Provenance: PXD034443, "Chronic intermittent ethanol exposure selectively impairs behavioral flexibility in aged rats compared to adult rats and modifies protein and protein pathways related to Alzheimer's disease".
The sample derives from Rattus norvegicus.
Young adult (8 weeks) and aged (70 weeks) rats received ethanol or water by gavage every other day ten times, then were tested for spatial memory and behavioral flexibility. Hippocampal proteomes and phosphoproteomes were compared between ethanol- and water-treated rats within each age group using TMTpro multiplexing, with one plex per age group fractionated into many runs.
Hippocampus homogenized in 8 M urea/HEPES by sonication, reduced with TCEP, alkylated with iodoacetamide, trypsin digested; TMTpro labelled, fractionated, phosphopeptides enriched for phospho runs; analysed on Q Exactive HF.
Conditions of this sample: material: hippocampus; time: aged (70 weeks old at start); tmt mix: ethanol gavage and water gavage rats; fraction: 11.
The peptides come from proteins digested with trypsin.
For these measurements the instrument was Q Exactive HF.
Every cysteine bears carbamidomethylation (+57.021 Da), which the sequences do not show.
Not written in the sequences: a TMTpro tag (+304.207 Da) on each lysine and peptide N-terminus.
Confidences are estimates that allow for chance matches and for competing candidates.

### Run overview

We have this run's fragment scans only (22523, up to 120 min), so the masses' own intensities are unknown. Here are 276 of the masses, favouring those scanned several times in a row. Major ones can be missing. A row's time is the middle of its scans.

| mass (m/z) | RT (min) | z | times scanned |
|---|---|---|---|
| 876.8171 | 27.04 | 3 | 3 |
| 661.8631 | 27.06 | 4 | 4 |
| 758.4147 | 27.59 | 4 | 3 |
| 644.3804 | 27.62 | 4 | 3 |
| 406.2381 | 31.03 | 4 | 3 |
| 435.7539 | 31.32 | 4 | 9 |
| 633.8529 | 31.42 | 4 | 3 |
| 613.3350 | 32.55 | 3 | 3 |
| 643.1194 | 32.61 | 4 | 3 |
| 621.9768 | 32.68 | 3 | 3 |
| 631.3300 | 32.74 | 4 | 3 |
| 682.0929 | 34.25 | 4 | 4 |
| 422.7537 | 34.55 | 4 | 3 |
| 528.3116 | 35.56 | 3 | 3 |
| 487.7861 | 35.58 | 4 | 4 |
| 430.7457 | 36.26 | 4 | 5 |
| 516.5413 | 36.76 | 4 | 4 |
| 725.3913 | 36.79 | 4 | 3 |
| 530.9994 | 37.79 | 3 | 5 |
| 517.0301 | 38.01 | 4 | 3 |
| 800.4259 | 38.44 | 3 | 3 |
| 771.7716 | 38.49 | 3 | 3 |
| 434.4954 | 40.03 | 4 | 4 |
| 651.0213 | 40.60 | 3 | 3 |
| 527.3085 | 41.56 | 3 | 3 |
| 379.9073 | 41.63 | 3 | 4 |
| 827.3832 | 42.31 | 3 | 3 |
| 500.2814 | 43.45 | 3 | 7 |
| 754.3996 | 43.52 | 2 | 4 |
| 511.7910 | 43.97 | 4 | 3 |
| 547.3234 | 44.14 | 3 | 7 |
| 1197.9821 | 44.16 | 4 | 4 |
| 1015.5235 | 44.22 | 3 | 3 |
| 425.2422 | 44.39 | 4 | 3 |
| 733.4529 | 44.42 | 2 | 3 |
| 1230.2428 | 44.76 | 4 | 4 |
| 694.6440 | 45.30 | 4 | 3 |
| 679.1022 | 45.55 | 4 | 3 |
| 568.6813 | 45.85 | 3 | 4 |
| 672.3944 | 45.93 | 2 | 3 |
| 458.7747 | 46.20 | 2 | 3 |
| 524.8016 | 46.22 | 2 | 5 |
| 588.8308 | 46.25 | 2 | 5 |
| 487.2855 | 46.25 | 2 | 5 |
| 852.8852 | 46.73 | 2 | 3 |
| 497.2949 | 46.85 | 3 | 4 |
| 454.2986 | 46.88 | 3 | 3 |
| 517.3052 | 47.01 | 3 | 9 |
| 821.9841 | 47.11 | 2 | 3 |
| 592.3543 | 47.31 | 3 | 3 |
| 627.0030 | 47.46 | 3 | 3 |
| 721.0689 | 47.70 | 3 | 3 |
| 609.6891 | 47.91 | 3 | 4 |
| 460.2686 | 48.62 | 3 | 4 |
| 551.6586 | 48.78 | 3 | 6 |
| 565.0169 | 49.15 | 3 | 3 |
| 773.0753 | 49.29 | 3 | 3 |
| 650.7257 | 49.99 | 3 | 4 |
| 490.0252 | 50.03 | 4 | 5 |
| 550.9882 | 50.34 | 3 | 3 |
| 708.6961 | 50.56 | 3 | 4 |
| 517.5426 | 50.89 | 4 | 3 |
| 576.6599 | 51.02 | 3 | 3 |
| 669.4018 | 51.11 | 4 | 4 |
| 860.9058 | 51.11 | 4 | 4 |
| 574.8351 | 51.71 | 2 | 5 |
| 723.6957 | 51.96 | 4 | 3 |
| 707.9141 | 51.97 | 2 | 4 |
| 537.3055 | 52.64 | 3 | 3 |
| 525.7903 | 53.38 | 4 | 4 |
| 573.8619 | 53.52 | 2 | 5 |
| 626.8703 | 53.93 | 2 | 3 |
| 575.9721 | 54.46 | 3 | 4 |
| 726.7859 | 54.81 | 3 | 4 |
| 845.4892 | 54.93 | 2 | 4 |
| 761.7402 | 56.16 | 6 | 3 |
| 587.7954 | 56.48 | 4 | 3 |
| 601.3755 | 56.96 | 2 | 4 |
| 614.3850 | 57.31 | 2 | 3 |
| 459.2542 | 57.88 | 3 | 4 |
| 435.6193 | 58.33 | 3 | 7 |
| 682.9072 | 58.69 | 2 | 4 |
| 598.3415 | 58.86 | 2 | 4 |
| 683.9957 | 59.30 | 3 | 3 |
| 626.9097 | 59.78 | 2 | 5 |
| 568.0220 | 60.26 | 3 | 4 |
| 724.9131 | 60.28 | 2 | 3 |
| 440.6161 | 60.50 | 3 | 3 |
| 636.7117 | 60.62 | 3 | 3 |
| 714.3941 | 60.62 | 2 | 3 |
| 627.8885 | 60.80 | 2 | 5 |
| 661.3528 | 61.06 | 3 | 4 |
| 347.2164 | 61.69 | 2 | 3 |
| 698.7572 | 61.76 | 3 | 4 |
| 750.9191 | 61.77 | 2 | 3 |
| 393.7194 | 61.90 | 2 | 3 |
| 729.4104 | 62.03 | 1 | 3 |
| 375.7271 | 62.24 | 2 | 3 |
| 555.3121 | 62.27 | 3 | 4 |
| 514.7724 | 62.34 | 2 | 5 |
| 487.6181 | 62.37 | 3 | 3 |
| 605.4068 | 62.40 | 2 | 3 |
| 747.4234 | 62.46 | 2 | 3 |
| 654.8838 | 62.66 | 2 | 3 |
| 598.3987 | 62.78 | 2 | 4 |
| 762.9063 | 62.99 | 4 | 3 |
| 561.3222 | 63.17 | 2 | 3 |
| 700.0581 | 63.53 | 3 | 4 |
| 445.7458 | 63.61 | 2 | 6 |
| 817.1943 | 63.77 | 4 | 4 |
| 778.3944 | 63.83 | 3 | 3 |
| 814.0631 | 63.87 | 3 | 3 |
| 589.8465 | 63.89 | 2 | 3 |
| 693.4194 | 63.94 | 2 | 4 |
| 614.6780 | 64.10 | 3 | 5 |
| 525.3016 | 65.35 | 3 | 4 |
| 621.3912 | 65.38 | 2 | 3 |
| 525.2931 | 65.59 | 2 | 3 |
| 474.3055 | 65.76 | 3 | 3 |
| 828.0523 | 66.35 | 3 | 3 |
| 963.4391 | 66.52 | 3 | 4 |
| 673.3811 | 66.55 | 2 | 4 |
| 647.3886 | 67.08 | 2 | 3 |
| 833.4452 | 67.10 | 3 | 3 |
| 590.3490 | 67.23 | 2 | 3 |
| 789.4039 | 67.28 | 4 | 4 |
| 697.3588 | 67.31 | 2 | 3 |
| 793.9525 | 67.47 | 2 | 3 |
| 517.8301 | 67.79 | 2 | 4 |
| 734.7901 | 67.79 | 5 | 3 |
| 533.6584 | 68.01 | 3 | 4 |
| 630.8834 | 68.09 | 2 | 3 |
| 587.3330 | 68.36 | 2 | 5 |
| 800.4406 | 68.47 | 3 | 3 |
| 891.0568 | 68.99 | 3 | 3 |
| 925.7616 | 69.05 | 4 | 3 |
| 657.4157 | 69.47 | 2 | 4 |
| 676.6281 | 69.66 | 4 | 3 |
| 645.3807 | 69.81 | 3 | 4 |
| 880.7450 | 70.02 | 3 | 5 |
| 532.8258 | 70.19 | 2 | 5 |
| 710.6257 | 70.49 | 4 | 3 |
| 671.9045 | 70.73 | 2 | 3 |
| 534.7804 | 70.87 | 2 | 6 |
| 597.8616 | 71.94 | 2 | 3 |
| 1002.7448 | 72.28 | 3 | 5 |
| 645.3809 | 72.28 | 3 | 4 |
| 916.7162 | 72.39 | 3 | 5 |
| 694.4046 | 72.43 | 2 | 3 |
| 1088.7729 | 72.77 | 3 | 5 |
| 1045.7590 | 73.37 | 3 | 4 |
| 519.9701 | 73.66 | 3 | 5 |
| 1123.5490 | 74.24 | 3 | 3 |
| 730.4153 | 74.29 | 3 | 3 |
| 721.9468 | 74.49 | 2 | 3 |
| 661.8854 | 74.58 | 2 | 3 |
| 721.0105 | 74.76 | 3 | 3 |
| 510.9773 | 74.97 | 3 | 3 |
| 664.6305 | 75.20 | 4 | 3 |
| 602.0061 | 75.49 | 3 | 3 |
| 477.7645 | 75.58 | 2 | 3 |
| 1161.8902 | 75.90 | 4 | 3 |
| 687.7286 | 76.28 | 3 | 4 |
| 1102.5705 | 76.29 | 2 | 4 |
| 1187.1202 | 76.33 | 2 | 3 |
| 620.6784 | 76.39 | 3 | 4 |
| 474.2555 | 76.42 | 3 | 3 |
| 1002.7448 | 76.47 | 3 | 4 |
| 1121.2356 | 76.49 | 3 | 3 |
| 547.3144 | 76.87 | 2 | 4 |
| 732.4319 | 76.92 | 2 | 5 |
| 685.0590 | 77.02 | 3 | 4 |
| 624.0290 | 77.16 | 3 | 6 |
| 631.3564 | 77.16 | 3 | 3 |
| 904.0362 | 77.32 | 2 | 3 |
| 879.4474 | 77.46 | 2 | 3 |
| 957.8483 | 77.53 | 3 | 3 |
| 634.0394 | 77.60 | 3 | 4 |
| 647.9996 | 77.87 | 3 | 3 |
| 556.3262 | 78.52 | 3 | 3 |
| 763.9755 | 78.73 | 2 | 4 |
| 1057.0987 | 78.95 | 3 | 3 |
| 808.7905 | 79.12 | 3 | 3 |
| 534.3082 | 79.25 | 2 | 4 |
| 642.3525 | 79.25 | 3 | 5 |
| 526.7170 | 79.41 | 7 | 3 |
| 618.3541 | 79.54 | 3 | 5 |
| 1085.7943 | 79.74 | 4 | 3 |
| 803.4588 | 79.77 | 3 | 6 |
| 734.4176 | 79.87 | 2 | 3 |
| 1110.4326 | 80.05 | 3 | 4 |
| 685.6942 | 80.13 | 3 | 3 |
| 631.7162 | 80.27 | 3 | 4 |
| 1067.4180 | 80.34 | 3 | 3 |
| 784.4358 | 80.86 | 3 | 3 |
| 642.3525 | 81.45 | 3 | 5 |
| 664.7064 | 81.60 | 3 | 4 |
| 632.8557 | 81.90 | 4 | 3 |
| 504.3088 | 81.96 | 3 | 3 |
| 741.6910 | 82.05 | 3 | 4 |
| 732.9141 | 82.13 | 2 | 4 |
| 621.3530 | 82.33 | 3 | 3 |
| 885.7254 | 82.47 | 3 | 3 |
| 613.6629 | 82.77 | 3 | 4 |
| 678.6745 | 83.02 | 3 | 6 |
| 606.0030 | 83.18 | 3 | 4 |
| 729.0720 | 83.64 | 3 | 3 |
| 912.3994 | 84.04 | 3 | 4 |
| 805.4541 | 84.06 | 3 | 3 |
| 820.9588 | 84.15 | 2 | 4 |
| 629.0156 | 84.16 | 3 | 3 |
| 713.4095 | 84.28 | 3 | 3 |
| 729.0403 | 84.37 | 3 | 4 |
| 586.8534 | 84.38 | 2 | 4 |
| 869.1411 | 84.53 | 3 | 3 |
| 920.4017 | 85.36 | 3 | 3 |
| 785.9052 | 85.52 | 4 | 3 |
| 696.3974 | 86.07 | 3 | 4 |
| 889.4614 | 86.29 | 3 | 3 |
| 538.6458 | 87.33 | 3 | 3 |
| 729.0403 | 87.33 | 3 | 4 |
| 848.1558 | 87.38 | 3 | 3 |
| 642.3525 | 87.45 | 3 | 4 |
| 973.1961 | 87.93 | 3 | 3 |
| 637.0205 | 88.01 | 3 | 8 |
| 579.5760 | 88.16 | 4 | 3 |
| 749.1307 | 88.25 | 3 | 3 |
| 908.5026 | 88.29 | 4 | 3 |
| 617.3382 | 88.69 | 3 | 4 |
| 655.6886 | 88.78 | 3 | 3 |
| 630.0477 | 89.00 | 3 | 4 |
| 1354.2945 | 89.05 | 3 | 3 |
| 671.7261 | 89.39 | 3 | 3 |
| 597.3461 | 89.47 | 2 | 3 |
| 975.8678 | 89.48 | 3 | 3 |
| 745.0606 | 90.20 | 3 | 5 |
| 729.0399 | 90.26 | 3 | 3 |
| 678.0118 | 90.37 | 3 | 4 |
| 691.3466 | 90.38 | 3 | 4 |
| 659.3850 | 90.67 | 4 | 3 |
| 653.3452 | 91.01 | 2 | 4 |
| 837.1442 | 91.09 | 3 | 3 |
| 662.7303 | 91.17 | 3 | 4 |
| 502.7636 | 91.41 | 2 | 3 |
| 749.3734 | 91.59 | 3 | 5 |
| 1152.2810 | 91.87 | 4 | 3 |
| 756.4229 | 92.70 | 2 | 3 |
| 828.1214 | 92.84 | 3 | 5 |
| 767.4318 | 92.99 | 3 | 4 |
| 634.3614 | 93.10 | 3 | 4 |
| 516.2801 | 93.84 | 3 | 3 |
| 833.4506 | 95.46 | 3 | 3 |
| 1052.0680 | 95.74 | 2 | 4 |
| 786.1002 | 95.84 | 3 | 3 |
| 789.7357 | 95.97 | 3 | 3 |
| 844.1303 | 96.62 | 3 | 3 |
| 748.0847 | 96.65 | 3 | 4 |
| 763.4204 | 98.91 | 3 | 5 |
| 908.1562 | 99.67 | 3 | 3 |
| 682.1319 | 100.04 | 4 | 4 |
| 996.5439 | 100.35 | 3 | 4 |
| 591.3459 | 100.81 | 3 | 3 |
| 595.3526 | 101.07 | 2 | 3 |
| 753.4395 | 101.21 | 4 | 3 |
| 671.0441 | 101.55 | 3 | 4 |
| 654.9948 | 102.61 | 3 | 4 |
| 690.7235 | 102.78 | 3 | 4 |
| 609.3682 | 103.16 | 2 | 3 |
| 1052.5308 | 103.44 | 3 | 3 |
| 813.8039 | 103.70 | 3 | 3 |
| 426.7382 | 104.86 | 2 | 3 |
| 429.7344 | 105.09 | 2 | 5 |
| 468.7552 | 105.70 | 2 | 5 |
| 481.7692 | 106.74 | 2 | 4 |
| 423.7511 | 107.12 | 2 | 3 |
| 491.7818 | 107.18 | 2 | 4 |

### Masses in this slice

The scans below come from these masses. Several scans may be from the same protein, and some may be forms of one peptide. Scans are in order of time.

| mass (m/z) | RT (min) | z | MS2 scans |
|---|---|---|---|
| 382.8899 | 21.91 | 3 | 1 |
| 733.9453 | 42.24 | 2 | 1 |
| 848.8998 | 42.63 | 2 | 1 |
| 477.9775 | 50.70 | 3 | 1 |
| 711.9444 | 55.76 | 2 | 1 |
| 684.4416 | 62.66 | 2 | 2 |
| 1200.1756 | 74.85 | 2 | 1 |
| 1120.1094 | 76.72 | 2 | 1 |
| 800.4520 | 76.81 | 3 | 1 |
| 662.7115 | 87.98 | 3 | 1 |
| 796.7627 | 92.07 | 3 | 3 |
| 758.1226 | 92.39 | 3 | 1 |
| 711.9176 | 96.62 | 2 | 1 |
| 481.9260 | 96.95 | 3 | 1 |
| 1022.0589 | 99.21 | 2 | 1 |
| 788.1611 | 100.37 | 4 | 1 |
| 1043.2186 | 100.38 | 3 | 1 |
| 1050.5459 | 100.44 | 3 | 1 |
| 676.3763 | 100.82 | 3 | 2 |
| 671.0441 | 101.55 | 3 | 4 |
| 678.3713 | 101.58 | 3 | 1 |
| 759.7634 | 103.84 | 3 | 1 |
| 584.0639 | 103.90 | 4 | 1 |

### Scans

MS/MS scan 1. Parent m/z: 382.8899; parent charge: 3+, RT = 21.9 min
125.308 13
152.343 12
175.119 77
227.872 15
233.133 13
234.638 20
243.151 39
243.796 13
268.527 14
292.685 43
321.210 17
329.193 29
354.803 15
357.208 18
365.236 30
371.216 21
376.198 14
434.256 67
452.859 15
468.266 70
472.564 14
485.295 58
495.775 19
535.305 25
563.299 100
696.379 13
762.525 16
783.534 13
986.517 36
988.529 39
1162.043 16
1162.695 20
Top candidate: EEVPGRR (prob. 99%)
Source protein: V-type proton ATPase subunit B, brain isoform (Atp6v1b2, P62815)
Peak annotations: 175.119 [y1] | 234.638 [y4-NH3^2] | 243.151 [y4^2] | 292.685 [y5^2] | 357.208 [y6^2] | 371.216 [y3-NH3] | 434.256 [b1] | 468.266 [y4-NH3] | 485.295 [y4] | 535.305 [a2] | 563.299 [b2] | 696.379 [y6-NH3]

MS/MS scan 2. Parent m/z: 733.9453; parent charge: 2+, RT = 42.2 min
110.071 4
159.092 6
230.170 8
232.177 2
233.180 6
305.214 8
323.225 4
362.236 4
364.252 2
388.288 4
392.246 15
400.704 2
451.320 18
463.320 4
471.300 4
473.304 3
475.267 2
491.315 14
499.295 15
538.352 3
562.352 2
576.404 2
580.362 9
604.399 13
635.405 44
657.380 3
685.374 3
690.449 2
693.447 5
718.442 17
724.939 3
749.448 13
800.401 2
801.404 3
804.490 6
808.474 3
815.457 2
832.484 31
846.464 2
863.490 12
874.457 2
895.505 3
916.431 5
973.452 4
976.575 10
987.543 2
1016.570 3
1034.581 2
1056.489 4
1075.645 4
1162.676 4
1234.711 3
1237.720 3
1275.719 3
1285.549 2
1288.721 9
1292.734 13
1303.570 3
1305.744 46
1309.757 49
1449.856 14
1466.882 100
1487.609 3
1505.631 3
Top candidate: SVLNNPSK (prob. 99%)
Source protein: Voltage-dependent L-type calcium channel subunit beta-4 (Cacnb4, D4A055) (or a close relative)
Peak annotations: 305.214 [whole tag] | 364.252 [a1] | 392.246 [b1] | 451.320 [y1] | 463.320 [a2] | 473.304 [b2-H2O] | 491.315 [b2] | 538.352 [y2] | 576.404 [a3] | 604.399 [b3] | 635.405 [y3] | 690.449 [a4] | 718.442 [b4] | 724.939 [prec-H2O^2] | 749.448 [y4] | 804.490 [a5] | 815.457 [b5-NH3] | 832.484 [b5] | 846.464 [y5-NH3] | 863.490 [y5] | 976.575 [y6] | 1016.570 [b7] | 1075.645 [y7] | 1466.882 [prec]
Likely interfering peptide: GHWDDGTNDSDLEK, 3+, precursor 733.03. Ions: 499.295 [b2] | 580.362 [y2] | 685.374 [b3] | 693.447 [y3] | 800.401 [b4] | 808.474 [y4] | 895.505 [y5]

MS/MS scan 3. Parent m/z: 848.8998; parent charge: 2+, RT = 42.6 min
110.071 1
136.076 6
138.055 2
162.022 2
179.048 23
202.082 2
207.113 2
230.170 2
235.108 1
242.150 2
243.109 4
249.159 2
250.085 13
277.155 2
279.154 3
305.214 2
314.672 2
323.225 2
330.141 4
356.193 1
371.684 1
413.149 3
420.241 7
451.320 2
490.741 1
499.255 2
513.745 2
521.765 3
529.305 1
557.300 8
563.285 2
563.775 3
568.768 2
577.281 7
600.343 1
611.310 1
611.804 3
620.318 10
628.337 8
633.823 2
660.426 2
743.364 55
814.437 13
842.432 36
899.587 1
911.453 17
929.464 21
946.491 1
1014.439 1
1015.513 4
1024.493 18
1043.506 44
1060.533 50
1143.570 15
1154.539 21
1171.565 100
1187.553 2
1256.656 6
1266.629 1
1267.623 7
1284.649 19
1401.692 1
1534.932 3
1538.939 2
Top candidate: DHADVSNQLYAC (prob. 99%)
Source protein: V-type proton ATPase subunit B, brain isoform (Atp6v1b2, P62815)
Peak annotations: 110.071 [H immonium] | 136.076 [Y immonium] | 179.048 [y1] | 202.082 [int SN] | 207.113 [int YA-CO] | 235.108 [int YA] | 242.150 [int QL] | 243.109 [int NQ] | 249.159 [int LY-CO] | 250.085 [y2] | 277.155 [int LY] | 305.214 [whole tag] | 330.141 [int SNQ] | 356.193 [int NQL] | 413.149 [y3] | 420.241 [b1] | 513.745 [b7-NH3^2] | 529.305 [a2] | 557.300 [b2] | 577.281 [b8-H2O^2] | 600.343 [a3] | 628.337 [b3] | 633.823 [b9-H2O^2] | 743.364 [b4] | 814.437 [a5] | 842.432 [b5] | 911.453 [b6-H2O] | 929.464 [b6] | 1015.513 [a7] | 1043.506 [b7] | 1143.570 [a8] | 1154.539 [b8-NH3] | 1171.565 [b8] | 1256.656 [a9] | 1266.629 [b9-H2O] | 1267.623 [b9-NH3] | 1284.649 [b9]

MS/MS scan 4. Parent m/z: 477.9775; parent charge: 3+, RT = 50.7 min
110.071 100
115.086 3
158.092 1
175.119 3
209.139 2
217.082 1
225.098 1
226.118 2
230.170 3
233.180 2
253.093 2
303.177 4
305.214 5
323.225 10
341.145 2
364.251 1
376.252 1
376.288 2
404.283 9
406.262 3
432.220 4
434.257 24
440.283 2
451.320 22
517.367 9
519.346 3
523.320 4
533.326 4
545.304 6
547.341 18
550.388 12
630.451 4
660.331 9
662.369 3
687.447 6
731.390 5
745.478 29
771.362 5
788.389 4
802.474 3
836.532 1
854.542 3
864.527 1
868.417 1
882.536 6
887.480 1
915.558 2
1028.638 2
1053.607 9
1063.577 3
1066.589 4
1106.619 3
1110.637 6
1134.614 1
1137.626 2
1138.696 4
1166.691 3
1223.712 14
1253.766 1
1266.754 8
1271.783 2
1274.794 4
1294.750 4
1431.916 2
Top candidate: VILDHVK (prob. 98%)
Source protein: V-type proton ATPase subunit B, brain isoform (Atp6v1b2, P62815)
Peak annotations: 110.071 [H immonium] | 225.098 [int DH-CO] | 253.093 [int DH] | 305.214 [whole tag] | 376.288 [a1] | 404.283 [b1] | 451.320 [y1] | 517.367 [b2] | 550.388 [y2] | 630.451 [b3] | 687.447 [y3] | 745.478 [b4] | 802.474 [y4] | 854.542 [a5] | 864.527 [b5-H2O] | 882.536 [b5] | 915.558 [y5] | 1028.638 [y6] | 1431.916 [prec]

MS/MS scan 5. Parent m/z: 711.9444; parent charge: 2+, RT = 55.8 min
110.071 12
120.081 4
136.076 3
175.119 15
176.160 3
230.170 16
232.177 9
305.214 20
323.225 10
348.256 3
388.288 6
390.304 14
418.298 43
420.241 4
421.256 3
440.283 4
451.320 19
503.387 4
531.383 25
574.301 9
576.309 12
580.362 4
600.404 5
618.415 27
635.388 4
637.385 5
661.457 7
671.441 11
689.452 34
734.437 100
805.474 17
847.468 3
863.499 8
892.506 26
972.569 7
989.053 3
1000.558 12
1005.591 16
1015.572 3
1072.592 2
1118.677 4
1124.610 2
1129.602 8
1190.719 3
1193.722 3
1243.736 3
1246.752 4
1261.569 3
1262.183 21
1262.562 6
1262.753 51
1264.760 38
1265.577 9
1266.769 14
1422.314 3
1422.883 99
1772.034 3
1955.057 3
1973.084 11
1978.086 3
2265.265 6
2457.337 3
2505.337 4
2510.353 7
Top candidate: LISAPGEK (prob. 99%)
Source protein: V-type proton ATPase subunit C 1 (Atp6v1c1, Q5FVI6)
Peak annotations: 305.214 [whole tag] | 390.304 [a1] | 418.298 [b1] | 451.320 [y1] | 503.387 [a2] | 531.383 [b2] | 580.362 [y2] | 600.404 [b3-H2O] | 618.415 [b3] | 637.385 [y3] | 661.457 [a4] | 671.441 [b4-H2O] | 689.452 [b4] | 734.437 [y4] | 805.474 [y5] | 892.506 [y6] | 972.569 [b7] | 1005.591 [y7] | 1422.883 [prec]

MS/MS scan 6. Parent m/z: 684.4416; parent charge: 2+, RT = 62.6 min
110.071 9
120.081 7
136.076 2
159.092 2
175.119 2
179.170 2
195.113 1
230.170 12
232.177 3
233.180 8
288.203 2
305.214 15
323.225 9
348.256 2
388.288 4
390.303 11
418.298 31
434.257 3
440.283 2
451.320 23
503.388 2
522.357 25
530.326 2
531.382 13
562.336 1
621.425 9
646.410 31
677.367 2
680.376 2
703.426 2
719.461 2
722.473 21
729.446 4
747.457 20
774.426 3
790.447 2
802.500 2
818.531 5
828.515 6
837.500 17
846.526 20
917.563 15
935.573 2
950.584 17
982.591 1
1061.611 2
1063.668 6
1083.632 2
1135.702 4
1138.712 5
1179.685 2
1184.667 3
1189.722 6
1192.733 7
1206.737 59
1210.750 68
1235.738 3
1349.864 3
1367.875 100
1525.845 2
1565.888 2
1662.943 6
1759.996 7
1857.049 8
Top candidate: LIDTVAK (prob. 99%)
Source protein: Exocyst complex component (Exoc6b, A0ABK0M2U2)
Peak annotations: 305.214 [whole tag] | 390.303 [a1] | 418.298 [b1] | 451.320 [y1] | 503.388 [a2] | 522.357 [y2] | 531.382 [b2] | 621.425 [y3] | 646.410 [b3] | 719.461 [a4] | 722.473 [y4] | 729.446 [b4-H2O] | 747.457 [b4] | 818.531 [a5] | 828.515 [b5-H2O] | 837.500 [y5] | 846.526 [b5] | 917.563 [b6] | 950.584 [y6] | 1367.875 [prec]

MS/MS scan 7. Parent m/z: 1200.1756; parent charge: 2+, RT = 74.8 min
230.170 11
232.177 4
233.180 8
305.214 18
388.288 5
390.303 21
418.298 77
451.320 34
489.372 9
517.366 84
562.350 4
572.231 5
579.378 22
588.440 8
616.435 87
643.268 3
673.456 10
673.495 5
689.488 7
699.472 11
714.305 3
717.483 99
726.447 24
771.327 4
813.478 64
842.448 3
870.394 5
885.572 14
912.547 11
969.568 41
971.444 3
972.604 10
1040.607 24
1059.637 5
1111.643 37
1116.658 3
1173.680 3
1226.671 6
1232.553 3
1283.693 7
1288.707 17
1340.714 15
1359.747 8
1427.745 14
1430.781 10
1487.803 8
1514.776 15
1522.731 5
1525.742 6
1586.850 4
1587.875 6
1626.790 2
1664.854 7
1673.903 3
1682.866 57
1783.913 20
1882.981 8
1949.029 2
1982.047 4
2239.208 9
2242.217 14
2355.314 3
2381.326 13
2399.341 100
Top candidate: LVVTPASSGGDAAGVSFQK (prob. 99%)
Source protein: BTB/POZ domain-containing protein 17 (Btbd17, A6HKJ0)
Peak annotations: 305.214 [whole tag] | 390.303 [a1] | 418.298 [b1] | 451.320 [y1] | 489.372 [a2] | 517.366 [b2] | 562.350 [y2-NH3] | 579.378 [y2] | 588.440 [a3] | 616.435 [b3] | 689.488 [a4] | 699.472 [b4-H2O] | 717.483 [b4] | 726.447 [y3] | 813.478 [y4] | 885.572 [b6] | 912.547 [y5] | 969.568 [y6] | 972.604 [b7] | 1040.607 [y7] | 1059.637 [b8] | 1111.643 [y8] | 1116.658 [b9] | 1173.680 [b10] | 1226.671 [y9] | 1283.693 [y10] | 1288.707 [b11] | 1340.714 [y11] | 1359.747 [b12] | 1427.745 [y12] | 1430.781 [b13] | 1487.803 [b14] | 1514.776 [y13] | 1664.854 [y15-H2O] | 1673.903 [b16] | 1682.866 [y15] | 1783.913 [y16] | 1882.981 [y17] | 1949.029 [b18] | 1982.047 [y18] | 2399.341 [prec]

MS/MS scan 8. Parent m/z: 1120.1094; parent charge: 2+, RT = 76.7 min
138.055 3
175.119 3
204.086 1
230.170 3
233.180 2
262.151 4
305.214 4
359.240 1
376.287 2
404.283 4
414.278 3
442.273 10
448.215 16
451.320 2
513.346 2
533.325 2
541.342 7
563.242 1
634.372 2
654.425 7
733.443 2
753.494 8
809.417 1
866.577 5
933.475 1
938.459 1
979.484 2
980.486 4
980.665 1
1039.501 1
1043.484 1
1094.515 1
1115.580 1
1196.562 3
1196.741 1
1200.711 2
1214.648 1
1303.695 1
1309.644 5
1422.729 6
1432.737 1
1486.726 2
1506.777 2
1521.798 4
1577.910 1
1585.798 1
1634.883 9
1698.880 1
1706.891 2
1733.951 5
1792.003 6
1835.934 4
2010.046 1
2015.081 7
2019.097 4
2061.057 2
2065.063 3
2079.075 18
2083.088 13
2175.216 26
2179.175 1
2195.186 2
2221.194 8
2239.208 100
Top candidate: HVLVILTDM(ox)SSYAEALR selected as M+1 (prob. 90%)
Source protein: V-type proton ATPase subunit B, brain isoform (Atp6v1b2, P62815)
Peak annotations: 175.119 [y1] | 305.214 [whole tag] | 359.240 [y3] | 414.278 [a1] | 442.273 [b1] | 513.346 [a2] | 541.342 [b2] | 654.425 [b3] | 753.494 [b4] | 809.417 [y7] | 866.577 [b5] | 979.484 [y9-CH4SO] | 980.486 [y9-CH4SO isotope] | 1043.484 [y9] | 1094.515 [y10-CH4SO]

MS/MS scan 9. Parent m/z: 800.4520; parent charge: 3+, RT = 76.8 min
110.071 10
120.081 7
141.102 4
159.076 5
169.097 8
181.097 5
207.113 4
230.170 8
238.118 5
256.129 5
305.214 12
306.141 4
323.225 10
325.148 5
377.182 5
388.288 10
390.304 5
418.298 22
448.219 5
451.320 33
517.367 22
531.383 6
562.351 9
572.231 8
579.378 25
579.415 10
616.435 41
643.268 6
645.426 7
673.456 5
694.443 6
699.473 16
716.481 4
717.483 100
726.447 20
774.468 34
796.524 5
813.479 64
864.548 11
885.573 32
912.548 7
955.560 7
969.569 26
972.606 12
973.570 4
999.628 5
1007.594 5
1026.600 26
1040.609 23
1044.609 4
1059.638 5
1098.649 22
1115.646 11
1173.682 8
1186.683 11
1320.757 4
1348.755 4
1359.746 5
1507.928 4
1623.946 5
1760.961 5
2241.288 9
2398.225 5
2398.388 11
The same neutral mass as scan 7, in a different charge state, but 2 min later. The peaks in common include that scan's b12, y1, y2, y3, y4, y5, y6 and y7.
Top candidate: LVVTPASSGGDAAGVSFQK (prob. 99%)
Source protein: BTB/POZ domain-containing protein 17 (Btbd17, A6HKJ0)
Peak annotations: 120.081 [F immonium] | 141.102 [int PA-CO] | 159.076 [int AS] | 169.097 [int PA] | 238.118 [int PAS-H2O] | 256.129 [int PAS] | 305.214 [whole tag] | 390.304 [a1] | 418.298 [b1] | 451.320 [y1] | 517.367 [b2] | 562.351 [y2-NH3] | 579.378 [y2] | 616.435 [b3] | 699.473 [b4-H2O] | 717.483 [b4] | 726.447 [y3] | 796.524 [b5-H2O] | 813.479 [y4] | 885.573 [b6] | 912.548 [y5] | 969.569 [y6] | 972.606 [b7] | 1040.609 [y7] | 1059.638 [b8] | 1098.649 [b9-H2O] | 1173.682 [b10] | 1359.746 [b12]

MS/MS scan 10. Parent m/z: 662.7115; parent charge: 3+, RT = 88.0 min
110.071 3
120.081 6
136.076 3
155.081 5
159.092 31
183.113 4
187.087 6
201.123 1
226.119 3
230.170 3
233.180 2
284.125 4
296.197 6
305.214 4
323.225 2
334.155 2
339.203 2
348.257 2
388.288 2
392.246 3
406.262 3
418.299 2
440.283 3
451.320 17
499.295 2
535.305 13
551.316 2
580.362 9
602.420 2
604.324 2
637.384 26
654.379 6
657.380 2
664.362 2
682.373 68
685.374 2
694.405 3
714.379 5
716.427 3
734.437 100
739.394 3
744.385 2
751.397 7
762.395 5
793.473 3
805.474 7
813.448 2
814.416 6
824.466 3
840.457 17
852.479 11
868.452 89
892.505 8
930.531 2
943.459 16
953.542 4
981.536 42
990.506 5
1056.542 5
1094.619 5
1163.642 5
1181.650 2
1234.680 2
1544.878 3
Relative to scan 5, this peptide measures about 563.24 Da heavier. The peaks in common include scan 5's y1, y2, y3, y4, y5 and y6. Shifted by that mass: that scan's b1 to 981.536 (b5 here), b2 to 1094.619 (b6 here), b3 to 1181.650 (b7 here).
Top candidate: TEFWLISAPGEK (prob. 99%)
Source protein: V-type proton ATPase subunit C 1 (Atp6v1c1, Q5FVI6)
Peak annotations: 120.081 [F immonium] | 155.081 [int PG] | 159.092 [W immonium] | 183.113 [int IS-H2O] | 201.123 [int IS] | 226.119 [int APG] | 284.125 [int PGE] | 305.214 [whole tag] | 334.155 [int FW] | 406.262 [b1] | 451.320 [y1] | 535.305 [b2] | 580.362 [y2] | 637.384 [y3] | 654.379 [a3] | 664.362 [b3-H2O] | 682.373 [b3] | 716.427 [y4-H2O] | 734.437 [y4] | 805.474 [y5] | 840.457 [a4] | 868.452 [b4] | 892.505 [y6] | 953.542 [a5] | 981.536 [b5] | 1094.619 [b6] | 1163.642 [b7-H2O] | 1181.650 [b7] | 1234.680 [b8-H2O]

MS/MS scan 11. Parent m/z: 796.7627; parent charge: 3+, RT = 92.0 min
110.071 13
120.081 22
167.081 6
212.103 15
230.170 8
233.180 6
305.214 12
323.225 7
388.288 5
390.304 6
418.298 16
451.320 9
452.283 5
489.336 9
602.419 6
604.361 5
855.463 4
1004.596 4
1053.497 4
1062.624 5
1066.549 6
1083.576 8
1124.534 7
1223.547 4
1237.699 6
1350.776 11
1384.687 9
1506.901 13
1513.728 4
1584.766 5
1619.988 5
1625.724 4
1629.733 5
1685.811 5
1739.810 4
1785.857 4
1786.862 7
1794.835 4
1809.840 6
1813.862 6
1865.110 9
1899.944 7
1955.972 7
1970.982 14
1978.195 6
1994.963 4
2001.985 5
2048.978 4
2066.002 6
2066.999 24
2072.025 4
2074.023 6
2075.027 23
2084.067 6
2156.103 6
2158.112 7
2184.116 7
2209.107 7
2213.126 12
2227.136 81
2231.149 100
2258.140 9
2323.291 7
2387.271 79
Top candidate: LALTTAEFLAYQCEK with a sodium ion in place of a proton (+21.982 Da); the site is not settled (prob. 90%)
Source protein: V-type proton ATPase subunit B, brain isoform (Atp6v1b2, P62815)
Peak annotations: 120.081 [F immonium] | 305.214 [whole tag] | 390.304 [a1] | 418.298 [b1] | 451.320 [y1] | 489.336 [b2] | 602.419 [b3] | 1004.596 [b7] | 1053.497 [y5] | 1124.534 [y6] | 1384.687 [y8] | 1513.728 [y9] | 1584.766 [y10] | 1685.811 [y11] | 1786.862 [y12] | 1899.944 [y13] | 1970.982 [y14]

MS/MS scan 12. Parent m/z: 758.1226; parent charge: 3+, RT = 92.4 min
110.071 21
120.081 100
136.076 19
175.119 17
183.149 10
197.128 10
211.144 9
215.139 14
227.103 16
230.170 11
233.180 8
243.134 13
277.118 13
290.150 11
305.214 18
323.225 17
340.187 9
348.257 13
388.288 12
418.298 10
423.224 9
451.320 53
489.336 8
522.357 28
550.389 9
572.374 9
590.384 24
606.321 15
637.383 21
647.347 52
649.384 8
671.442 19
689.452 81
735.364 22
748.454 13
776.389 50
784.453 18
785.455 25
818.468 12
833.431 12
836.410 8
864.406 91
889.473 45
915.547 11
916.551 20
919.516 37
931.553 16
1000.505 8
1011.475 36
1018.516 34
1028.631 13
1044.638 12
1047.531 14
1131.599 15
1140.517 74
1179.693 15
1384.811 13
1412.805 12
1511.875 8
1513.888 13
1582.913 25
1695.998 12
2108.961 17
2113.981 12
Top candidate: TVSGVNGPLVILDH(ox)VK (prob. 40%)
Source protein: V-type proton ATPase subunit B, brain isoform (Atp6v1b2, P62815), if the peptide is right
Peak annotations: 110.071 [H immonium] | 305.214 [whole tag] | 451.320 [y1] | 550.389 [y2] | 649.384 [b4] | 748.454 [b5] | 818.468 [y4] | 919.516 [b7] | 931.553 [y5] | 1044.638 [y6]

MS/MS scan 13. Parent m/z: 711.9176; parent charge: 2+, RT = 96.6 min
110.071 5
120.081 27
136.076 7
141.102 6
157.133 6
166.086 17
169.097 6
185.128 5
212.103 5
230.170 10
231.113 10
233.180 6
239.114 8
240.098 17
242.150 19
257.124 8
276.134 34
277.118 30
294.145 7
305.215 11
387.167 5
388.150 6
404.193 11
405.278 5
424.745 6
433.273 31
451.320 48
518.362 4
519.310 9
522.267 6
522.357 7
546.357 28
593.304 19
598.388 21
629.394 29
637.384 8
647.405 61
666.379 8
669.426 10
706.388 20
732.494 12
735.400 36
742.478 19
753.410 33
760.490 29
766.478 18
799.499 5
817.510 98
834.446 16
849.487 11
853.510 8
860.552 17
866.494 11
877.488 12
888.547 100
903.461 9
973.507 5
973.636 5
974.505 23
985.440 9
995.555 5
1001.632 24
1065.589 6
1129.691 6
Top candidate: QLTLGALQQF (prob. 99%)
Source protein: Exocyst complex component (Exoc6b, A0ABK0M2U2)
Peak annotations: 120.081 [F immonium] | 157.133 [int AL-CO] | 166.086 [y1] | 185.128 [int AL] | 242.150 [int LQ] | 257.124 [int QQ] | 276.134 [y2-H2O] | 277.118 [y2-NH3] | 294.145 [y2] | 305.215 [whole tag] | 404.193 [y3-H2O] | 405.278 [a1] | 433.273 [b1] | 518.362 [a2] | 546.357 [b2] | 629.394 [b3-H2O] | 647.405 [b3] | 732.494 [a4] | 742.478 [b4-H2O] | 760.490 [b4] | 799.499 [b5-H2O] | 817.510 [b5] | 860.552 [a6] | 888.547 [b6] | 973.636 [a7] | 1001.632 [b7] | 1129.691 [b8]

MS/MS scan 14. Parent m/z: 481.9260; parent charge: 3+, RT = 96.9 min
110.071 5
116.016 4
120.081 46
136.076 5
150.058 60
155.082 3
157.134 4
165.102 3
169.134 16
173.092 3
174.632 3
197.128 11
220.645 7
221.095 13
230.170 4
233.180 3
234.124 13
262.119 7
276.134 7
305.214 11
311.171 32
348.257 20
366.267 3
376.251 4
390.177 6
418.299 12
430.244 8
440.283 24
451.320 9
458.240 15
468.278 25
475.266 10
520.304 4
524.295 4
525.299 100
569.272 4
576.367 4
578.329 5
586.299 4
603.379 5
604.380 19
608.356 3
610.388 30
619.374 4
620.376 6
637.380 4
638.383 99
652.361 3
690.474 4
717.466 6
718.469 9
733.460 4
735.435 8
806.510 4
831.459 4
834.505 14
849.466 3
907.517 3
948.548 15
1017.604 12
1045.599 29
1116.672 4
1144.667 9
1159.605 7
Top candidate: YGLPVNFQAM (prob. 99%)
Source protein: V-type proton ATPase subunit C 1 (Atp6v1c1, Q5FVI6)
Peak annotations: 120.081 [F immonium] | 136.076 [Y immonium] | 150.058 [y1] | 169.134 [int PV-CO] | 197.128 [int PV] | 221.095 [y2] | 234.124 [int NF-CO] | 262.119 [int NF] | 276.134 [int FQ] | 305.214 [whole tag] | 311.171 [int PVN] | 390.177 [int NFQ] | 440.283 [a1] | 458.240 [int PVNF] | 468.278 [b1] | 525.299 [b2] | 586.299 [int PVNFQ] | 610.388 [a3] | 620.376 [b3-H2O] | 638.383 [b3] | 735.435 [b4] | 806.510 [a5] | 834.505 [b5] | 948.548 [b6]

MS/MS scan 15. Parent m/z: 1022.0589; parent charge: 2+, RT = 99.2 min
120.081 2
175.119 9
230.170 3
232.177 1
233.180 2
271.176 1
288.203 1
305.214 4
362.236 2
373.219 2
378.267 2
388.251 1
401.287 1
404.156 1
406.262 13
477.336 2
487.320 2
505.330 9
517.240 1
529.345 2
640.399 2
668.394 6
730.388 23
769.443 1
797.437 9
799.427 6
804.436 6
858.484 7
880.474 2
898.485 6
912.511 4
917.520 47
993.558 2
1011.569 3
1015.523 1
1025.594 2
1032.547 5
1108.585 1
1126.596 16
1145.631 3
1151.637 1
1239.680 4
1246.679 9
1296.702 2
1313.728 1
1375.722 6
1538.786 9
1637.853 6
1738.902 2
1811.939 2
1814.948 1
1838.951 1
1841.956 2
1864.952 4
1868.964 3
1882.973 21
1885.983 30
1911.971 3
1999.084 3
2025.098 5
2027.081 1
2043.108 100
Top candidate: TVYETLDIGW(diox)QLLR (prob. 90%)
Source protein: V-type proton ATPase subunit B, brain isoform (Atp6v1b2, P62815)
Peak annotations: 175.119 [y1] | 271.176 [y2-NH3] | 288.203 [y2] | 305.214 [whole tag] | 378.267 [a1] | 401.287 [y3] | 404.156 [int GW(diox)Q] | 406.262 [b1] | 477.336 [a2] | 487.320 [b2-H2O] | 505.330 [b2] | 517.240 [int IGW(diox)Q] | 529.345 [y4] | 640.399 [a3] | 668.394 [b3] | 730.388 [y5-NH3] | 769.443 [a4] | 797.437 [b4] | 804.436 [y6] | 880.474 [b5-H2O] | 898.485 [b5] | 917.520 [y7] | 993.558 [b6-H2O] | 1011.569 [b6] | 1015.523 [y8-NH3] | 1032.547 [y8] | 1108.585 [b7-H2O] | 1126.596 [b7] | 1145.631 [y9] | 1239.680 [b8] | 1246.679 [y10] | 1296.702 [b9] | 1375.722 [y11] | 1538.786 [y12] | 1637.853 [y13] | 2043.108 [prec]

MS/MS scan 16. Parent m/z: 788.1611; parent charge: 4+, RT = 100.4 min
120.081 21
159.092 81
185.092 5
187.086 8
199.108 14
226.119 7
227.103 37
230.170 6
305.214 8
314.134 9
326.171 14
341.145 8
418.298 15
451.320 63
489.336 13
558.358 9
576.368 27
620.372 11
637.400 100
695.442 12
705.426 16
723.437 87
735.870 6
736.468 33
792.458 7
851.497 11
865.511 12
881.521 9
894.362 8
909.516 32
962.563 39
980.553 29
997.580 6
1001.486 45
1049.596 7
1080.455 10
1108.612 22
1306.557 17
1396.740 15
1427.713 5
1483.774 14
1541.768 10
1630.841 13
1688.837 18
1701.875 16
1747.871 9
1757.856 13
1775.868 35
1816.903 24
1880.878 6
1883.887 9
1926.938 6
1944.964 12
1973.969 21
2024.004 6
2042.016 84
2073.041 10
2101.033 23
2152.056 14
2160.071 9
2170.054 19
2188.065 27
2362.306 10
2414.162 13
Top candidate: LASFWAQPQDAFSPEVSPEVWK and a sodium ion in place of a proton (+21.982 Da), position not fixed by the fragments (prob. 90%)
Source protein: Acylglycerol kinase, mitochondrial (Agk, D3Z9L0)
Peak annotations: 120.081 [F immonium] | 159.092 [W immonium] | 185.092 [int SP] | 199.108 [int PE-CO] | 226.119 [int QP] | 227.103 [int PE] | 305.214 [whole tag] | 314.134 [int SPE] | 326.171 [int PEV] | 418.298 [b1] | 451.320 [y1] | 489.336 [b2] | 558.358 [b3-H2O] | 576.368 [b3] | 620.372 [y2-NH3] | 637.400 [y2] | 695.442 [a4] | 705.426 [b4-H2O] | 723.437 [b4] | 736.468 [y3] | 865.511 [y4] | 881.521 [a5] | 909.516 [b5] | 962.563 [y5] | 980.553 [b6] | 1049.596 [y6] | 1108.612 [b7] | 1541.768 [b11] | 1688.837 [b12] | 1747.871 [a13] | 1757.856 [b13-H2O] | 1775.868 [b13] | 1816.903 [y13] | 1926.938 [y14-H2O] | 1944.964 [y14] | 2024.004 [y15-H2O] | 2042.016 [y15] | 2073.041 [a16] | 2101.033 [b16] | 2152.056 [y16-H2O] | 2160.071 [a17] | 2188.065 [b17] | 2414.162 [b19]

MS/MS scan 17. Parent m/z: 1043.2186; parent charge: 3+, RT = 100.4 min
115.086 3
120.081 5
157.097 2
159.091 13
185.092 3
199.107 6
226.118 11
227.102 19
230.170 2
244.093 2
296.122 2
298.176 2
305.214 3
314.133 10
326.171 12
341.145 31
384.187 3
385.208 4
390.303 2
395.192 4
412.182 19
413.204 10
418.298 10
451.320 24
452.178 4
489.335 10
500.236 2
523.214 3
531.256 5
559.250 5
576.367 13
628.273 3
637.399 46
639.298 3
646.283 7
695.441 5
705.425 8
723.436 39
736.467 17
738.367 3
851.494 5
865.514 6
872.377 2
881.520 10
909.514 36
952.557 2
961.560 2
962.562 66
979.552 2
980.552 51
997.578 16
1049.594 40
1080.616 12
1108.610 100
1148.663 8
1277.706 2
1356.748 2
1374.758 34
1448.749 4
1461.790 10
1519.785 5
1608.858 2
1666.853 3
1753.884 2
Compared with scan 16, this peptide measures about 21.98 Da lighter. Recurring here: that scan's b6, b7, y1, y2, y3, y4, y5 and y6. Shifted by that mass: scan 16's b11 to 1519.785, b12 to 1666.853, b13 to 1753.884.
Top candidate: LASFWAQPQDAFSPEVSPEVWK (prob. 99%)
Source protein: Acylglycerol kinase, mitochondrial (Agk, D3Z9L0)
Peak annotations: 120.081 [F immonium] | 157.097 [int SP-CO] | 159.091 [W immonium] | 185.092 [int SP] | 199.107 [int PE-CO] | 226.118 [int QP] | 227.102 [int PE] | 244.093 [int QD] | 296.122 [int SPE-H2O] | 305.214 [whole tag] | 314.133 [int SPE] | 326.171 [int PEV] | 341.145 [int PQD] | 390.303 [a1] | 412.182 [int PQDA] | 413.204 [int SPEV] | 418.298 [b1] | 451.320 [y1] | 489.335 [b2] | 559.250 [int PQDAF] | 576.367 [b3] | 637.399 [y2] | 639.298 [int PEVSPE] | 646.283 [int PQDAFS] | 695.441 [a4] | 705.425 [b4-H2O] | 723.436 [b4] | 736.467 [y3] | 865.514 [y4] | 881.520 [a5] | 909.514 [b5] | 952.557 [a6] | 962.562 [y5] | 980.552 [b6] | 1049.594 [y6] | 1080.616 [a7] | 1108.610 [b7] | 1148.663 [y7] | 1277.706 [y8] | 1356.748 [y9-H2O] | 1374.758 [y9] | 1448.749 [b10] | 1461.790 [y10] | 1519.785 [b11] | 1608.858 [y11] | 1666.853 [b12] | 1753.884 [b13]

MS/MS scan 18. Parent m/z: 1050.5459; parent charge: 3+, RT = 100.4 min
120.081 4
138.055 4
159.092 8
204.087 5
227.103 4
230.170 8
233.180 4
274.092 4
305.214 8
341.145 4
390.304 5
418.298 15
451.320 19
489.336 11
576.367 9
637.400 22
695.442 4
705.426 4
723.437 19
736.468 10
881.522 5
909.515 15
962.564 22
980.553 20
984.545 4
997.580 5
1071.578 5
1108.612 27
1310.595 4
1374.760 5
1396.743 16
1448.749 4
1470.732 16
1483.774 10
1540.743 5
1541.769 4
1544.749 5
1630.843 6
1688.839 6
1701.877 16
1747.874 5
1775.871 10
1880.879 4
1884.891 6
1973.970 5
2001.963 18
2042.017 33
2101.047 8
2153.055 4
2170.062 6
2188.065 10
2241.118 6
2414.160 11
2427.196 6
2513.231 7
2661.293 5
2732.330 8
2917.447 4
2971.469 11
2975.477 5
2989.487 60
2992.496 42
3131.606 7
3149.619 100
The same neutral mass as scan 16, in a different charge state and at about the same time. A modification may sit on another residue here, which would move the fragments between the two sites. The peaks in common include that scan's b16, b17, b19, y1, y2, y3, y5 and y15.
Top candidate: LASFWAQPQDAFSPEVSPEVWK plus a sodium ion in place of a proton (+21.982 Da), site not determined (prob. 90%)
Source protein: Acylglycerol kinase, mitochondrial (Agk, D3Z9L0)
Peak annotations: 120.081 [F immonium] | 159.092 [W immonium] | 227.103 [int PE] | 305.214 [whole tag] | 341.145 [int PQD] | 390.304 [a1] | 418.298 [b1] | 451.320 [y1] | 489.336 [b2] | 576.367 [b3] | 637.400 [y2] | 695.442 [a4] | 705.426 [b4-H2O] | 723.437 [b4] | 736.468 [y3] | 881.522 [a5] | 909.515 [b5] | 962.564 [y5] | 980.553 [b6] | 1108.612 [b7] | 1396.743 [y9] | 1448.749 [b10] | 1483.774 [y10] | 1630.843 [y11] | 1701.877 [y12] | 1973.970 [a15] | 2001.963 [b15] | 2042.017 [y15] | 2101.047 [b16] | 2153.055 [y16-NH3] | 2170.062 [y16] | 2188.065 [b17] | 2241.118 [y17] | 2414.160 [b19] | 2427.196 [y18] | 2513.231 [b20] | 2661.293 [y20] | 2732.330 [y21] | 3149.619 [prec]

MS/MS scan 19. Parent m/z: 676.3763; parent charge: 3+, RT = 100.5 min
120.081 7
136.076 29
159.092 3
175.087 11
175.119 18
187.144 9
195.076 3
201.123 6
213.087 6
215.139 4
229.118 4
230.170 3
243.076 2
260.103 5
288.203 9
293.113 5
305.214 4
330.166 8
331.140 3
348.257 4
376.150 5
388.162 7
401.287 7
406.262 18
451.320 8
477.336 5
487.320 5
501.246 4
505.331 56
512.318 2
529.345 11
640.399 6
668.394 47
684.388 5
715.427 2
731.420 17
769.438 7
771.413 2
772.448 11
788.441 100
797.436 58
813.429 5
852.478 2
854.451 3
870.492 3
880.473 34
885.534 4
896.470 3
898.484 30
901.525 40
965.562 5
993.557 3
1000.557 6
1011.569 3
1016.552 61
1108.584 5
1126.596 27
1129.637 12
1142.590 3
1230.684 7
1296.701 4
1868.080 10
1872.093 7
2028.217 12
Relative to scan 15, this peptide measures about 16.00 Da lighter. Recurring here: that scan's b5, b6, b7, b9, y1, y2, y3 and y4. Shifted by that mass: that scan's y6 to 788.441, y7 to 901.525, y8 to 1016.552, y9 to 1129.637, y10 to 1230.684.
Top candidate: TVYETLDIGW(ox)QLLR (prob. 90%)
Source protein: V-type proton ATPase subunit B, brain isoform (Atp6v1b2, P62815)
Peak annotations: 136.076 [Y immonium] | 159.092 [W immonium] | 175.119 [y1] | 187.144 [int TL-CO] | 201.123 [int LD-CO] | 215.139 [int TL] | 229.118 [int LD] | 260.103 [int GW(ox)] | 288.203 [y2] | 293.113 [int YE] | 305.214 [whole tag] | 330.166 [int TLD] | 331.140 [int W(ox)Q] | 388.162 [int GW(ox)Q] | 401.287 [y3] | 406.262 [b1] | 477.336 [a2] | 487.320 [b2-H2O] | 501.246 [int IGW(ox)Q] | 505.331 [b2] | 512.318 [y4-NH3] | 529.345 [y4] | 640.399 [a3] | 668.394 [b3] | 731.420 [y5] | 769.438 [a4] | 771.413 [y6-NH3] | 788.441 [y6] | 797.436 [b4] | 870.492 [a5] | 880.473 [b5-H2O] | 898.484 [b5] | 901.525 [y7] | 993.557 [b6-H2O] | 1011.569 [b6] | 1016.552 [y8] | 1108.584 [b7-H2O] | 1126.596 [b7] | 1129.637 [y9] | 1230.684 [y10] | 1296.701 [b9]

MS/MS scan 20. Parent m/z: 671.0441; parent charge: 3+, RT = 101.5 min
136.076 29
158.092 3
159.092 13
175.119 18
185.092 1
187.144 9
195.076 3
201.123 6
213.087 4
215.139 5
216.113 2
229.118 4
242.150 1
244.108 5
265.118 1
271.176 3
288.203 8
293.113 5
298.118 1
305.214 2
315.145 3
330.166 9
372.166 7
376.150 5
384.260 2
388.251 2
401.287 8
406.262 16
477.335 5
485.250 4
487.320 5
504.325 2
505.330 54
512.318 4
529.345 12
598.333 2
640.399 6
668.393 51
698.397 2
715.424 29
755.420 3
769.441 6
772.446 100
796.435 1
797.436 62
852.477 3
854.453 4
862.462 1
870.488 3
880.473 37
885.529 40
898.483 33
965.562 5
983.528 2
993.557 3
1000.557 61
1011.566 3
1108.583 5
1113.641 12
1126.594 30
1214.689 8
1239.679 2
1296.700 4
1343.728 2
Compared with scan 19, the neutral mass is about 16.00 Da lighter. Shared peaks include scan 19's b5, b6, b7, b9, y1, y2, y3 and y4. Moved by the same mass: scan 19's y5 to 715.424, y6 to 772.446, y7 to 885.529, y8 to 1000.557, y9 to 1113.641.
Top candidate: TVYETLDIGWQLLR (prob. 99%)
Source protein: V-type proton ATPase subunit B, brain isoform (Atp6v1b2, P62815)
Peak annotations: 136.076 [Y immonium] | 158.092 [y1-NH3] | 159.092 [W immonium] | 175.119 [y1] | 187.144 [int TL-CO] | 201.123 [int LD-CO] | 215.139 [int TL] | 216.113 [int GW-CO] | 229.118 [int LD] | 242.150 [int QL] | 244.108 [int GW] | 265.118 [int YE-CO] | 271.176 [y2-NH3] | 288.203 [y2] | 293.113 [int YE] | 305.214 [whole tag] | 315.145 [int WQ] | 330.166 [int TLD] | 372.166 [int GWQ] | 384.260 [y3-NH3] | 401.287 [y3] | 406.262 [b1] | 477.335 [a2] | 485.250 [int IGWQ] | 487.320 [b2-H2O] | 505.330 [b2] | 512.318 [y4-NH3] | 529.345 [y4] | 640.399 [a3] | 668.393 [b3] | 698.397 [y5-NH3] | 715.424 [y5] | 755.420 [y6-NH3] | 769.441 [a4] | 772.446 [y6] | 797.436 [b4] | 870.488 [a5] | 880.473 [b5-H2O] | 885.529 [y7] | 898.483 [b5] | 983.528 [y8-NH3] | 993.557 [b6-H2O] | 1000.557 [y8] | 1011.566 [b6] | 1108.583 [b7-H2O] | 1113.641 [y9] | 1126.594 [b7] | 1214.689 [y10] | 1239.679 [b8] | 1296.700 [b9] | 1343.728 [y11]

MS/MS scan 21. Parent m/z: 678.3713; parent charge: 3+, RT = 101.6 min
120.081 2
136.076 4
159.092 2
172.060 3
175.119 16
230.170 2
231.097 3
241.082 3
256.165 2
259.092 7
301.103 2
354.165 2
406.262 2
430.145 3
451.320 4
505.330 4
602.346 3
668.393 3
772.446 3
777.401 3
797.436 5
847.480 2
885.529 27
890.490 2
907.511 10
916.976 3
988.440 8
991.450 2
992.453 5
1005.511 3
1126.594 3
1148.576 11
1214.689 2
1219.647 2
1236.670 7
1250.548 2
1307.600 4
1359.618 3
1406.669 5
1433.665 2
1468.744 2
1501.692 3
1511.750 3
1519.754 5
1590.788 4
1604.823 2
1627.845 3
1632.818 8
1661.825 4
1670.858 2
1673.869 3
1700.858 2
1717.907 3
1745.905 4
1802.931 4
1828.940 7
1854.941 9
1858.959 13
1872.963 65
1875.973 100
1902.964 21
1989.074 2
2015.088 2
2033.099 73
Compared with scan 20, the neutral mass is about 21.98 Da heavier. Shared peaks include scan 20's b1, b2, b3, b4, y1, y6 and y7. Shifted by that mass: scan 20's b7 to 1148.576, y10 to 1236.670.
Top candidate: TVYETLDIGWQLLR and a sodium ion in place of a proton (+21.982 Da), position not fixed by the fragments (prob. 90%)
Source protein: V-type proton ATPase subunit B, brain isoform (Atp6v1b2, P62815)
Peak annotations: 136.076 [Y immonium] | 159.092 [W immonium] | 175.119 [y1] | 406.262 [b1] | 505.330 [b2] | 668.393 [b3] | 772.446 [y6] | 797.436 [b4] | 885.529 [y7] | 1005.511 [y8-NH3] | 1148.576 [b7] | 1219.647 [y10-NH3] | 1236.670 [y10] | 1511.750 [y12-NH3] | 1604.823 [a11] | 1627.845 [y13] | 1632.818 [b11] | 1717.907 [a12] | 1745.905 [b12] | 2033.099 [prec]

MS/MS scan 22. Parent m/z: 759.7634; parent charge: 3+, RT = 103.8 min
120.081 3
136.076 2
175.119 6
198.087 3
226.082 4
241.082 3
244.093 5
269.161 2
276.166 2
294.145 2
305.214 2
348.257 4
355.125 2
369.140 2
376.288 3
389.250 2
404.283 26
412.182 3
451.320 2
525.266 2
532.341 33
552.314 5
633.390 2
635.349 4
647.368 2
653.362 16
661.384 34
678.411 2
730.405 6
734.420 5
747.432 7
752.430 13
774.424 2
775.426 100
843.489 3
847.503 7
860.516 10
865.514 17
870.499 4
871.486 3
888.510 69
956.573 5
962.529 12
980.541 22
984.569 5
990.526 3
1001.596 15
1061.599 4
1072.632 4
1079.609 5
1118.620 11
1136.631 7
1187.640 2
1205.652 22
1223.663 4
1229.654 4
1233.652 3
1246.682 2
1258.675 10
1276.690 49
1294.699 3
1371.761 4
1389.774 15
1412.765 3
Top candidate: VQENLLAS(-h2o)GVDLVTYITR (prob. 70%); else VQENLLASGVD(-h2o)LVTYITR (prob. 15%)
Too few site-determining ions to place the modification firmly.
Source protein: V-type proton ATPase subunit C 1 (Atp6v1c1, Q5FVI6)
Peak annotations (first sequence): 136.076 [Y immonium] | 175.119 [y1] | 198.087 [int AS(-h2o)G] | 226.082 [int EN-H2O] | 244.093 [int EN] | 276.166 [y2] | 305.214 [whole tag] | 376.288 [a1] | 389.250 [y3] | 404.283 [b1] | 532.341 [b2] | 552.314 [y4] | 633.390 [a3] | 635.349 [y5-H2O] | 653.362 [y5] | 661.384 [b3] | 734.420 [y6-H2O] | 747.432 [a4] | 752.430 [y6] | 775.426 [b4] | 847.503 [y7-H2O] | 860.516 [a5] | 865.514 [y7] | 870.499 [b5-H2O] | 871.486 [b5-NH3] | 888.510 [b5] | 962.529 [y8-H2O] | 980.541 [y8] | 984.569 [b6-NH3] | 1001.596 [b6] | 1061.599 [y9-H2O] | 1072.632 [b7] | 1079.609 [y9] | 1118.620 [y10-H2O] | 1136.631 [y10] | 1187.640 [y11-H2O] | 1205.652 [y11] | 1258.675 [y12-H2O] | 1276.690 [y12] | 1371.761 [y13-H2O] | 1389.774 [y13] | 1412.765 [b11]

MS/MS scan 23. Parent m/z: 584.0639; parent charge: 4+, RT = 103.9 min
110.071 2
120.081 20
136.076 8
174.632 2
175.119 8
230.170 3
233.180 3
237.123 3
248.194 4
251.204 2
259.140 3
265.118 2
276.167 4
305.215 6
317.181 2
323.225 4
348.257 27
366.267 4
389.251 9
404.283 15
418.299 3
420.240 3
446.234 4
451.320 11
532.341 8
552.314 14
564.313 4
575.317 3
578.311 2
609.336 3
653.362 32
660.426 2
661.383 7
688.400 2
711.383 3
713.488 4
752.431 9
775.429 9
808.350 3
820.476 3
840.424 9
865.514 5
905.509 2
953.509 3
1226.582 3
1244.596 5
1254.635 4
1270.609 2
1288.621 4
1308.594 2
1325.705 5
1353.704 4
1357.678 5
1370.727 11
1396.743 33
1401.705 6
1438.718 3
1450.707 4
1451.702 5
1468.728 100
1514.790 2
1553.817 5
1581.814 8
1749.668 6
Top candidate: unassigned

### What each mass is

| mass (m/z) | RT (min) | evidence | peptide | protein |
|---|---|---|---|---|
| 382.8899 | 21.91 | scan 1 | EEVPGRR | Atp6v1b2 |
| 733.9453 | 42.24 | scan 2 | SVLNNPSK | Cacnb4 (or a close relative) |
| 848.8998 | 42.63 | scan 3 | DHADVSNQLYAC | Atp6v1b2 |
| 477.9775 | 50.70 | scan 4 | VILDHVK | Atp6v1b2 |
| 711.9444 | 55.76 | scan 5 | LISAPGEK | Atp6v1c1 |
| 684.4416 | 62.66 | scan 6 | LIDTVAK | Exoc6b |
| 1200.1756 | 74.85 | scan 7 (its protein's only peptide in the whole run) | LVVTPASSGGDAAGVSFQK | Btbd17 (rests on one peptide) |
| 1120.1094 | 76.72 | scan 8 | HVLVILTDM(ox)SSYAEALR selected as M+1 | Atp6v1b2 |
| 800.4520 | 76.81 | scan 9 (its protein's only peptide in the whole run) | LVVTPASSGGDAAGVSFQK | Btbd17 (rests on one peptide) |
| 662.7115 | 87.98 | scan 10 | TEFWLISAPGEK | Atp6v1c1 |
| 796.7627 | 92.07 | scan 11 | LALTTAEFLAYQCEK + a sodium ion in place of a proton (+21.982 Da) (site open) | Atp6v1b2 |
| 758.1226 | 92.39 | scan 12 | TVSGVNGPLVILDH(ox)VK (only a guess) | Atp6v1b2, if the peptide is right |
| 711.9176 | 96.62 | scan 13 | QLTLGALQQF | Exoc6b |
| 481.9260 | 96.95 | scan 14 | YGLPVNFQAM | Atp6v1c1 |
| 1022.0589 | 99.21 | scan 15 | TVYETLDIGW(diox)QLLR | Atp6v1b2 |
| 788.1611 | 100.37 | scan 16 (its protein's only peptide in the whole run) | LASFWAQPQDAFSPEVSPEVWK, carrying a sodium ion in place of a proton (+21.982 Da) at an undetermined site | Agk (rests on one peptide) |
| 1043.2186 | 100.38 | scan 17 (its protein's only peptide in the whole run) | LASFWAQPQDAFSPEVSPEVWK | Agk (rests on one peptide) |
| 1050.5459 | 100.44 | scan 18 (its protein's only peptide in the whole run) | LASFWAQPQDAFSPEVSPEVWK, carrying a sodium ion in place of a proton (+21.982 Da) at an undetermined site | Agk (rests on one peptide) |
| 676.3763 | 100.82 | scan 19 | TVYETLDIGW(ox)QLLR | Atp6v1b2 |
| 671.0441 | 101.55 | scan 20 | TVYETLDIGWQLLR | Atp6v1b2 |
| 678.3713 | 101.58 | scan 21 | TVYETLDIGWQLLR with a sodium ion in place of a proton (+21.982 Da); the site is not settled | Atp6v1b2 |
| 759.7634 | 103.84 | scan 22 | VQENLLAS(-h2o)GVDLVTYITR (site uncertain) | Atp6v1c1 |
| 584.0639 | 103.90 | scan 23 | unassigned | - |

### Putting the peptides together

- Scans 1, 3, 4, 8, 11, 15, 19, 20 and 21: 6 peptides of V-type proton ATPase subunit B, brain isoform (Atp6v1b2, P62815). These scans cover residues 58-64, 277-308, 315-321, 414-425 and 472-485 of its 511 residues. Scan 12 may belong here too.
- Scans 5, 10, 14 and 22: 4 peptides of V-type proton ATPase subunit C 1 (Atp6v1c1, Q5FVI6). These scans cover residues 2-13, 87-104 and 310-319 of its 382 residues.
- Scans 6 and 13: 2 peptides of Exocyst complex component (Exoc6b, A0ABK0M2U2). These scans cover residues 689-698 and 797-803 of its 814 residues.